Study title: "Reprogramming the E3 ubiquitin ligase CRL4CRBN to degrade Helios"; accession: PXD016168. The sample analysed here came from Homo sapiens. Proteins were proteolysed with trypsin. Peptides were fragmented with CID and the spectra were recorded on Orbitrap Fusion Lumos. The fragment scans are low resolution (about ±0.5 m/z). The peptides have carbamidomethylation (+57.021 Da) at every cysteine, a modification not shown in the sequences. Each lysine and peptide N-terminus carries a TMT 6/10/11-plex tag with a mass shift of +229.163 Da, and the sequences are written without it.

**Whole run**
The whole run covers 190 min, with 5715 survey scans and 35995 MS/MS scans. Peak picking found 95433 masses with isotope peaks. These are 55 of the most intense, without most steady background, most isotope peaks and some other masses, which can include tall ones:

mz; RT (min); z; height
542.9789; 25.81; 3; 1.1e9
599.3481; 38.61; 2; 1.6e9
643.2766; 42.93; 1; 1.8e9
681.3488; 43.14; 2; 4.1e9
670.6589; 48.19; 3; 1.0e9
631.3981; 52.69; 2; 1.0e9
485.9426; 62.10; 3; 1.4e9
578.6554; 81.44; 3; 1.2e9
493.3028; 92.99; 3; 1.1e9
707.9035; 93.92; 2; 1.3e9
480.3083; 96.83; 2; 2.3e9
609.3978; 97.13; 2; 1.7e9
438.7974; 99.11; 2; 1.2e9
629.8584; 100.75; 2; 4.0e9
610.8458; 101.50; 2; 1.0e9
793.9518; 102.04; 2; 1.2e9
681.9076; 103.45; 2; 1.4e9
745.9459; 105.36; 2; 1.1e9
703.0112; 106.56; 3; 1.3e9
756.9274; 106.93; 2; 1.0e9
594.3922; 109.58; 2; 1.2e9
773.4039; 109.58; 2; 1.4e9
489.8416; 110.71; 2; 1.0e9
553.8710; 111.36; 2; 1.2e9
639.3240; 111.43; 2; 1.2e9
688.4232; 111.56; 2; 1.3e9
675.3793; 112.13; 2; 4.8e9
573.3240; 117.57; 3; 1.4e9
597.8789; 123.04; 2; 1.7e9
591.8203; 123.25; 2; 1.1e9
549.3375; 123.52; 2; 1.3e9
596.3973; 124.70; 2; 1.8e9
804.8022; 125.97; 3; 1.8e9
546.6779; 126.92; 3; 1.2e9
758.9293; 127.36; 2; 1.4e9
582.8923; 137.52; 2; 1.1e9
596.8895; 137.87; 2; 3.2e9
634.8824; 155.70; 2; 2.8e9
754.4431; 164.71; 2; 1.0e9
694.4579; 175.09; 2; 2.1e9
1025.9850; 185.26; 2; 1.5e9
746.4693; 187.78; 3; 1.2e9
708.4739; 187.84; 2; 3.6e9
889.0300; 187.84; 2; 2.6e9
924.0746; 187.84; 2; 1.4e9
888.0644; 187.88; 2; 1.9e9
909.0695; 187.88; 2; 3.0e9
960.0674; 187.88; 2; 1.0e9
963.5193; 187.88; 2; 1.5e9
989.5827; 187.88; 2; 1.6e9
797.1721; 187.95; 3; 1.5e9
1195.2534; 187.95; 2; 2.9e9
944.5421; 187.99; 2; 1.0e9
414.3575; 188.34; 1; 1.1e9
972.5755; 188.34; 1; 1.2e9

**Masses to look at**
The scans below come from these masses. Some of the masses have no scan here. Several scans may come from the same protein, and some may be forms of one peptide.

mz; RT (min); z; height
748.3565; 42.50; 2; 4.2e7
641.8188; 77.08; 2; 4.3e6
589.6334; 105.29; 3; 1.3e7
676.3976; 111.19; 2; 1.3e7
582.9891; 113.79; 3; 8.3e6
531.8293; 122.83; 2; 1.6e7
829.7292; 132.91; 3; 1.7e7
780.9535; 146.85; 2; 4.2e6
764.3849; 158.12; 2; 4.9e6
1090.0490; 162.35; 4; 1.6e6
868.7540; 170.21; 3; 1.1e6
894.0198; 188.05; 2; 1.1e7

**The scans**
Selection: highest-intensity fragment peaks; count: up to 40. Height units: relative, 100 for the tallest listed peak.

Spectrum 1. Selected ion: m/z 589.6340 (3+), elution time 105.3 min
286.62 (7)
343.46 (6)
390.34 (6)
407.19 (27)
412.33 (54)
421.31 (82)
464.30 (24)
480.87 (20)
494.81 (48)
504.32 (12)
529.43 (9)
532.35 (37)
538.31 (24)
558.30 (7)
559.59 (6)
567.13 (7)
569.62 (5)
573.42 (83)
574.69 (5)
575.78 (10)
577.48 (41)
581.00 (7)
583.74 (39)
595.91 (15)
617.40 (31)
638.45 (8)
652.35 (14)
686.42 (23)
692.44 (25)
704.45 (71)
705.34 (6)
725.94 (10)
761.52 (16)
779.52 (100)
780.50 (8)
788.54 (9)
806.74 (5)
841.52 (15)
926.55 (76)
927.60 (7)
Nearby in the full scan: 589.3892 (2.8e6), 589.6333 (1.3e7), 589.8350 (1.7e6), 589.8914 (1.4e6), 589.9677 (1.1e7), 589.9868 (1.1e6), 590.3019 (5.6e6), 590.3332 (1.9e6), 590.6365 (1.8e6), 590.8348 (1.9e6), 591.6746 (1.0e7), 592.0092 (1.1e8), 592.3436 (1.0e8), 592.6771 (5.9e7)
Fragment ions:
y4 464.30
y5 +I 577.48
y6 +D 692.44
y7 +S 779.52
y8 +F 926.55
y9^2 +H 532.35
y10^2 +S 575.78
b2 +CN 504.32
b3 +I 617.40
b4 +S 704.45
b5 +H 841.52
b5^2 421.31
b6^2 +F 494.81
b7^2 +S 538.31
b8^2 +D 595.91
b9^2 +I 652.35
b10^2 +F 725.94
b4-18 686.42
b7-18^2 529.43
b11^2 or y7-18 761.52
prec-18^3 583.74
b4 isotope 705.34
y7 isotope 780.50
y8 isotope 927.60
Candidate sequences:
1) CNISHFSDIFAAR | 99%
From: Arginine-glutamic acid dipeptide repeats protein (RERE, Q9P2R6)

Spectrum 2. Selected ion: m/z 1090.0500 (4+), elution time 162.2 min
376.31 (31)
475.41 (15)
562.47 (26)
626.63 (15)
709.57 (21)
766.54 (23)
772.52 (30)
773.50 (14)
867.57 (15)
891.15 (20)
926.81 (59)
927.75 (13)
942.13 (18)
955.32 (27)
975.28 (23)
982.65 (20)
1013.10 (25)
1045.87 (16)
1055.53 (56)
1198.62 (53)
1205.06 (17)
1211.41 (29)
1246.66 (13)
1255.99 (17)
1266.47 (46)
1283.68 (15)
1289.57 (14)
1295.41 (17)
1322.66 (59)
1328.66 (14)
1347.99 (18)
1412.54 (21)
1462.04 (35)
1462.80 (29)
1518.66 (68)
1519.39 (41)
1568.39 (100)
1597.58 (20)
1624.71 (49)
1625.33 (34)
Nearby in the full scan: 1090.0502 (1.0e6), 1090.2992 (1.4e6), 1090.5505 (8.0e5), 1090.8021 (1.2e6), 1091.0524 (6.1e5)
Fragment ions:
y1 +K 376.31
y2 +V 475.41
y3 +S 562.47
y4 +F 709.57
y5 +G 766.54
y6 +T 867.57
y7 +D 982.65
y10 +VIQ 1322.66
y23^2 1289.57
b6 772.52
b10^2 626.63
b15^2 891.15
b16^2 +A 926.81
b17^2 +G 955.32
b22^2 1205.06
b24^2 +TG 1283.68
b25^2 +Q 1347.99
b26^2 +E 1412.54
b27^2 +V 1462.04
b28^2 +I 1518.66
b30^2 +VI 1624.71
b6 isotope 773.50
Candidate sequences:
1) EAAAAEPPREN(+0.98)GLDEAGPGDETTGQEVIVIQDTGFSVK | 85%
2) something unlisted | 15%
From: Clustered mitochondria protein homolog (CLUH, O75153)

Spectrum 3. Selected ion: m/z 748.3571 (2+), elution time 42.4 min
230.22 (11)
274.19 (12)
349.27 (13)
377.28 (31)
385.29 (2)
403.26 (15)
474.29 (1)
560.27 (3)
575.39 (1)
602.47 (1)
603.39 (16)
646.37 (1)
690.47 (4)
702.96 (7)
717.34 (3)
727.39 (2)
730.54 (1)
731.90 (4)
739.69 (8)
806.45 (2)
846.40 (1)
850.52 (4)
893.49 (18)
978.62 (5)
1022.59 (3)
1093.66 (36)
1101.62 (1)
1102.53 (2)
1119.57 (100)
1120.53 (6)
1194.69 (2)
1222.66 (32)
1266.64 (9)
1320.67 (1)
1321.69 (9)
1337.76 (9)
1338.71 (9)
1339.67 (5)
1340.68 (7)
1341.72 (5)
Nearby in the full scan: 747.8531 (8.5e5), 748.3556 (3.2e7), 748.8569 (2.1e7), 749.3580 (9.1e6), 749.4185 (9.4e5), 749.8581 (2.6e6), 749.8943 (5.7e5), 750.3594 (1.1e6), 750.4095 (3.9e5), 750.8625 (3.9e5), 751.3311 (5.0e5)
Fragment ions:
y2 +VR 274.19
y3 +E 403.26
y5 +QD 646.37
y6 +C 806.45
y7 +S 893.49
y8 +E 1022.59
y9 +P 1119.57
y9^2 560.27
b1 +F 377.28
b3 +PE 603.39
b4 +S 690.47
b5 +C 850.52
b6 +Q 978.62
b7 +D 1093.66
b8 +E 1222.66
b9 +V 1321.69
y3-18 385.29
y9-18 1101.62
y9-17 1102.53
a1 349.27
a3 575.39
a8 1194.69
prec-18^2 739.69
y9 isotope 1120.53
Candidate sequences:
1) FPESCQDEVR | 99%
From: Clustered mitochondria protein homolog (CLUH, O75153)

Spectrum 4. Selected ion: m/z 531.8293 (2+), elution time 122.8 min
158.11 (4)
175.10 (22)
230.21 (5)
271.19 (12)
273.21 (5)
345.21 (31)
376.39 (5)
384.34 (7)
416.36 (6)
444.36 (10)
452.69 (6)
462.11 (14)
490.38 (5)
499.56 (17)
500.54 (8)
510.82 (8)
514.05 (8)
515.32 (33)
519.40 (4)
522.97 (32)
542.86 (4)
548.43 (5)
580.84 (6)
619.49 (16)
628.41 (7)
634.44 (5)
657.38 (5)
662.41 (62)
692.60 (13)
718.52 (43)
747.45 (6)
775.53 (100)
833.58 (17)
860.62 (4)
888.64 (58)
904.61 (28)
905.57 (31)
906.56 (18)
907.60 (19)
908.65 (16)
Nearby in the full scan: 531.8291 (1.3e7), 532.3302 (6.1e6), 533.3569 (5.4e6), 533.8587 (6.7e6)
Fragment ions:
y1 +R 175.10
y4 +FLL 548.43
y5 +A 619.49
y6 +V 718.52
b1 +D 345.21
b2 +V 444.36
b3 +A 515.32
b4 +F 662.41
b5 +L 775.53
b6 +L 888.64
y1-17 158.11
y2-17 271.19
y3-17 384.34
a2 416.36
a4 634.44
a5 747.45
a6 860.62
prec-18^2 522.97
Candidate sequences:
1) DVAFLLR | 99%
From: Arylsulfatase K (ARSK, Q6UWY0)

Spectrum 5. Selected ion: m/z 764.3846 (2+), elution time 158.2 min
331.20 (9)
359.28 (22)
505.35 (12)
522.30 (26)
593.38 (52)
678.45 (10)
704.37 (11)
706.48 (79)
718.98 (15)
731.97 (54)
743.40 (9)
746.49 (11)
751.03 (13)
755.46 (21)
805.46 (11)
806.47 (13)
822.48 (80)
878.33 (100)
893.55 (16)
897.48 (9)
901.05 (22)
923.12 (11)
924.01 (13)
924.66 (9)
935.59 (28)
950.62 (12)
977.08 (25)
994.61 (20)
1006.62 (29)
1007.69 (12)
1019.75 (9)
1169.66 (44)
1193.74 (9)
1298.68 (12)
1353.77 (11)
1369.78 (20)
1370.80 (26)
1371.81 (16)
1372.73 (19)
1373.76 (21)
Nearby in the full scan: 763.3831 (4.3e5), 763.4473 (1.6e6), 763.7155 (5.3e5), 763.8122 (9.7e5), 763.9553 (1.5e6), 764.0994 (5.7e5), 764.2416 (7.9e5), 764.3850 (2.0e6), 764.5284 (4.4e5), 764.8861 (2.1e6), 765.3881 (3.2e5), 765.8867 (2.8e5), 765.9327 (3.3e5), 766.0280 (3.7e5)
Fragment ions:
y6 822.48
y7 +L 935.59
y8 +A 1006.62
y9 +Y 1169.66
b1 +E 359.28
b2 +Y 522.30
b3 +A 593.38
b4 +L 706.48
b6 +PF 950.62
b8 +GW 1193.74
b9 +C 1353.77
y6-17 805.46
b2-17 505.35
a1 331.20
a4 678.45
prec-18^2 755.46
Candidate sequences:
1) EYALPFGWCR | 99%
From: Neuralized-like protein 4 (NEURL4, Q96JN8)

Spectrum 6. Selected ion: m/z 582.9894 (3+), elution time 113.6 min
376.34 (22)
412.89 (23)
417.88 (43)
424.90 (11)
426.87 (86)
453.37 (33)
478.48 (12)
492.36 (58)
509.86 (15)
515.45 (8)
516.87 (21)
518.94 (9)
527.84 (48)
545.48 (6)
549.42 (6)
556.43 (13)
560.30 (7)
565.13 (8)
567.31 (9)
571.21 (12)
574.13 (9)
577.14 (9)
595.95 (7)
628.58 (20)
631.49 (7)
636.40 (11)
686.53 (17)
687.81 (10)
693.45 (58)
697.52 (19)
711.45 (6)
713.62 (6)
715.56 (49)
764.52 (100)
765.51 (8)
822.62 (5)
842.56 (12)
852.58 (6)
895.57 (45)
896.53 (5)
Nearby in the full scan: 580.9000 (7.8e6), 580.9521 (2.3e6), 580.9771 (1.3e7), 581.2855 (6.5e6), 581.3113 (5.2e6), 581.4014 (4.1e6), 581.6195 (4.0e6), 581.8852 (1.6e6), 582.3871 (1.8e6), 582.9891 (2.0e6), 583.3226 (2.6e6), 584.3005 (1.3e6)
Fragment ions:
y4 549.42
y5 +S 636.40
y6 +G 693.45
y7 +A 764.52
y8 +M 895.57
y9^2 +H 516.87
y10^2 +S 560.30
b3 +TAL 515.45
b4 +L 628.58
b5 +S 715.56
b6 +H 852.58
b6^2 426.87
b7^2 +M 492.36
b8^2 +A 527.84
b9^2 +G 556.43
b12^2 +SVQ 713.62
b5-18 697.52
b8-18^2 518.94
prec-18^3 577.14
y7 isotope 765.51
y8 isotope 896.53
Candidate sequences:
1) TALLSHMAGSVQFR | 99%
From: Gamma-tubulin complex component 6 (TUBGCP6, Q96RT7)

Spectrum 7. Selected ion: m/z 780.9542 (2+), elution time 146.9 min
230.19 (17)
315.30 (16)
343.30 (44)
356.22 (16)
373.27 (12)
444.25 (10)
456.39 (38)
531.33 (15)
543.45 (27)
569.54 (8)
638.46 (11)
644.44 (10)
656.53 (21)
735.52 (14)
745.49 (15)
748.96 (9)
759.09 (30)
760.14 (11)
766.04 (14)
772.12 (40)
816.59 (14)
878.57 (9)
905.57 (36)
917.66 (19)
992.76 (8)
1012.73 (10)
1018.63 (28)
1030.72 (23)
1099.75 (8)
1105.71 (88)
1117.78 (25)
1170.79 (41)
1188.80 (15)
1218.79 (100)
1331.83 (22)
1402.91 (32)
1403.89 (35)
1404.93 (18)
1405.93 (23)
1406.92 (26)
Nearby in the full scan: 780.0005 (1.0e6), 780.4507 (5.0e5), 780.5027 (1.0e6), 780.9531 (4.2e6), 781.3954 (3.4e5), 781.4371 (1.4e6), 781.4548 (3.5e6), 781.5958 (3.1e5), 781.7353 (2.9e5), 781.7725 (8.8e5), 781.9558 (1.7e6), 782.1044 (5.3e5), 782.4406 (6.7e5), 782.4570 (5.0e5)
Fragment ions:
y3 +PTR 373.27
y4 +A 444.25
y5 +S 531.33
y6 +L 644.44
y7 +T 745.49
y8 +C 905.57
y9 +L 1018.63
y10 +S 1105.71
y11 +L 1218.79
b1 +L 343.30
b2 +L 456.39
b3 +S 543.45
b4 +L 656.53
b5 +C 816.59
b6 +T 917.66
b7 +L 1030.72
b8 +S 1117.78
b9 +A 1188.80
y3-17 356.22
b4-18 638.46
b7-18 1012.73
b8-18 1099.75
b9-18 1170.79
a1 315.30
prec-18^2 772.12
Candidate sequences:
1) LLSLCTLSAPTR | 99%
From: Protein PRR14L (PRR14L, Q5THK1)

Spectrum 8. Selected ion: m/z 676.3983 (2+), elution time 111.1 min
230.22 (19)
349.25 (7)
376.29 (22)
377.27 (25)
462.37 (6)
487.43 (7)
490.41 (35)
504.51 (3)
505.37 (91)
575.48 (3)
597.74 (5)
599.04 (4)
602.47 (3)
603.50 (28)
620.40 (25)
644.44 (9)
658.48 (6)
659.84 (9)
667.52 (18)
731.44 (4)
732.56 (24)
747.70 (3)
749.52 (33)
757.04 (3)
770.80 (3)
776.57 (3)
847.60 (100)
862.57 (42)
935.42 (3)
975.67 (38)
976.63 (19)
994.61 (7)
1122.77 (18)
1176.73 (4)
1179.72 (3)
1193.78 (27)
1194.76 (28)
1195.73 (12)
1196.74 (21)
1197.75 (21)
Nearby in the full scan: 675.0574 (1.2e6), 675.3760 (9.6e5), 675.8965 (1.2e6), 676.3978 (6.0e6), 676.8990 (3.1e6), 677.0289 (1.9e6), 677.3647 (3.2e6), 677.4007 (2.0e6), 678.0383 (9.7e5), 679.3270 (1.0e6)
Fragment ions:
y1 +K 376.29
y2 +E 505.37
y3 +D 620.40
y4 +E 749.52
y5 +L 862.57
y6 +L 975.67
b1 +F 377.27
b2 +L 490.41
b3 +L 603.50
b4 +E 732.56
b5 +D 847.60
b6 +E 976.63
y2-18 487.43
y3-18 602.47
y4-18 731.44
a1 349.25
a2 462.37
a3 575.48
prec-18^2 667.52
Candidate sequences:
1) FLLEDEK | 99%
From: Gamma-tubulin complex component 6 (TUBGCP6, Q96RT7)

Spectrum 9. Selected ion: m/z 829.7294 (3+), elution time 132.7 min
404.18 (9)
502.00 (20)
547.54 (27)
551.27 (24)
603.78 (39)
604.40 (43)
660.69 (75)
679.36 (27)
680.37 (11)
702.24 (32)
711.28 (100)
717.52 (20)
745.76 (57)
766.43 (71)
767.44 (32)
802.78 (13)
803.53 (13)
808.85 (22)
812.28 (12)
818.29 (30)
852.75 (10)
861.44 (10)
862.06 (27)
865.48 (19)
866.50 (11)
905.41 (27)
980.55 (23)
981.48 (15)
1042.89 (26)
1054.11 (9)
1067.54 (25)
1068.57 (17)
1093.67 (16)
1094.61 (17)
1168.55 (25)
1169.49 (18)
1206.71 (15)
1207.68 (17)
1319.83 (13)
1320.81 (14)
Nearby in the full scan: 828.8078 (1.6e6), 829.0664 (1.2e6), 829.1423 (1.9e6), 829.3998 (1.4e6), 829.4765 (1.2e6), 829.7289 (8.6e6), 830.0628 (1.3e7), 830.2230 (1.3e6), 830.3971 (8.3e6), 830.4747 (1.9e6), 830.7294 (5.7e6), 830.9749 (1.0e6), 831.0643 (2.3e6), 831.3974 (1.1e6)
Fragment ions:
y3 +NDR 404.18
y4 +M(+15.99) 551.27
y5 +Q 679.36
y6 +S 766.43
y7 +V 865.48
y8 +D 980.55
y9 +S 1067.54
y10 +T 1168.55
b3 +YPN 604.40
b4 +I 717.52
b7 +SCE 1093.67
b7^2 547.54
b8 +L 1206.71
b9 +L 1319.83
b9^2 660.69
b10^2 +T 711.28
b12^2 +SD 812.28
b13^2 +V 861.44
b14^2 +S 905.41
b16^2 +QM(+15.99) 1042.89
b10-18^2 702.24
b11-18^2 745.76
b13-18^2 852.75
y5 isotope 680.37
y6 isotope 767.44
y7 isotope 866.50
y8 isotope 981.48
y9 isotope 1068.57
y10 isotope 1169.49
b9 isotope 1320.81
Candidate sequences:
1) YPNISCELLTSDVSQM(+15.99)NDR | 99%
From: Serine/threonine-protein phosphatase 6 regulatory subunit 3 (PPP6R3, Q5H9R7)

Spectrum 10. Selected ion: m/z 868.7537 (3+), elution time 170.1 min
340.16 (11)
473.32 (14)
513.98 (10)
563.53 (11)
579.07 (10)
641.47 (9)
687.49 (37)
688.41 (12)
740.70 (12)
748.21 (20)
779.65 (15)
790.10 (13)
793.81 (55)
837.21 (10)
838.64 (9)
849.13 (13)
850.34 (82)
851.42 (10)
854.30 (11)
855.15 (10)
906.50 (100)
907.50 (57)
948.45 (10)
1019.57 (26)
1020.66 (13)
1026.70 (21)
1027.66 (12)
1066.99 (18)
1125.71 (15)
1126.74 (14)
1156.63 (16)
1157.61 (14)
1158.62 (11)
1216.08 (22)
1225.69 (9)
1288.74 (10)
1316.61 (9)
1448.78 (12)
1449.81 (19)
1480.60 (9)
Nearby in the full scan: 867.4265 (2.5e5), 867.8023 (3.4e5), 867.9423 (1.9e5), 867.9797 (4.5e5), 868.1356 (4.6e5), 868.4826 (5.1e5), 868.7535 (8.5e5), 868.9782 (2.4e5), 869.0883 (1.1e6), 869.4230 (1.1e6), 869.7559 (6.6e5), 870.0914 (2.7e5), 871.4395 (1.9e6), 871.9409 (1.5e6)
Fragment ions:
y7 906.50
y8 +L 1019.57
y9 +H 1156.63
y9^2 579.07
y10 +C 1316.61
y11^2 +Y 740.70
y12^2 +V 790.10
y13^2 +E 854.30
y17^2 1066.99
b3 +AGD 473.32
b5 +TL 687.49
b8 +PIE 1026.70
b8^2 513.98
b9 +V 1125.71
b9^2 563.53
b10 +Y 1288.74
b11 +C 1448.78
b12^2 +H 793.81
b13^2 +L 850.34
b15^2 +PV 948.45
b5 isotope 688.41
y7 isotope 907.50
y8 isotope 1020.66
b8 isotope 1027.66
y9 isotope 1157.61
Candidate sequences:
1) AGDTLPIEVYCHLPVMCEDR | 99%
From: H/ACA ribonucleoprotein complex subunit 2 (NHP2, Q9NX24)

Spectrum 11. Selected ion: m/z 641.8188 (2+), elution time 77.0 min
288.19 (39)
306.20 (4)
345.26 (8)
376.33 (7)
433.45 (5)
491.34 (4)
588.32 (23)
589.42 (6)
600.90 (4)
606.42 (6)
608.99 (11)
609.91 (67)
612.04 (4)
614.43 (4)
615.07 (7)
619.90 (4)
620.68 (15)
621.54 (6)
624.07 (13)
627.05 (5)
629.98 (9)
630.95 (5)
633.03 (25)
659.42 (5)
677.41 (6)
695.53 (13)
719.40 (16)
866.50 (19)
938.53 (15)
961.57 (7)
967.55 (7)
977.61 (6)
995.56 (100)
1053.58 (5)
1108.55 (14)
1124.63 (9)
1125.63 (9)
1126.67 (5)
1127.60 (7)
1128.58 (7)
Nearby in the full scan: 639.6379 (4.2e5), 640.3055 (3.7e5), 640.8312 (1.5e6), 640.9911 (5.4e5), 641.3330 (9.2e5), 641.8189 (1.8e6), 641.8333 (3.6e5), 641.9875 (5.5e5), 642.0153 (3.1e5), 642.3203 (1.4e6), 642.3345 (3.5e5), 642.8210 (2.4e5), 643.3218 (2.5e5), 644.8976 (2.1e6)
Fragment ions:
y2 +IR 288.19
y5 +MFE 695.53
y7 +NE 938.53
b1 +D 345.26
b3 +NE 588.32
b4 +M 719.40
b5 +F 866.50
b6 +E 995.56
b7 +I 1108.55
y5-18 677.41
b6-18 977.61
a6 967.55
prec-18^2 633.03
b3 isotope 589.42
Candidate sequences:
1) DNEMFEIR | 99%
From: Neuralized-like protein 4 (NEURL4, Q96JN8)

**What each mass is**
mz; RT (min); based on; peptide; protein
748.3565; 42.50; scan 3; FPESCQDEVR; CLUH
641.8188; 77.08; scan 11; DNEMFEIR; NEURL4
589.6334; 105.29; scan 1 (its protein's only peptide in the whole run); CNISHFSDIFAAR; RERE (rests on one peptide)
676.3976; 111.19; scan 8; FLLEDEK; TUBGCP6
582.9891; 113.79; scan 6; TALLSHMAGSVQFR; TUBGCP6
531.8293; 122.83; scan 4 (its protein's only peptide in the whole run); DVAFLLR; ARSK (rests on one peptide)
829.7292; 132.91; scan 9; YPNISCELLTSDVSQM(+15.99)NDR; PPP6R3
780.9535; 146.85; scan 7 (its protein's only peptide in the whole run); LLSLCTLSAPTR; PRR14L (rests on one peptide)
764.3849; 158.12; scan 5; EYALPFGWCR; NEURL4
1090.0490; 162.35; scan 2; EAAAAEPPREN(+0.98)GLDEAGPGDETTGQEVIVIQDTGFSVK; CLUH
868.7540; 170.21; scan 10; AGDTLPIEVYCHLPVMCEDR; NHP2
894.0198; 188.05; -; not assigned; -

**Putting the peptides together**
- Scans 2 and 3: 2 peptides of Clustered mitochondria protein homolog (CLUH, O75153). These scans cover residues 14-51 and 728-737 of its 1309 residues.
- Scans 5 and 11: 2 peptides of Neuralized-like protein 4 (NEURL4, Q96JN8). These scans cover residues 359-366 and 1389-1398 of its 1562 residues.
- Scans 6 and 8: 2 peptides of Gamma-tubulin complex component 6 (TUBGCP6, Q96RT7). These scans cover residues 794-800 and 1651-1664 of its 1819 residues.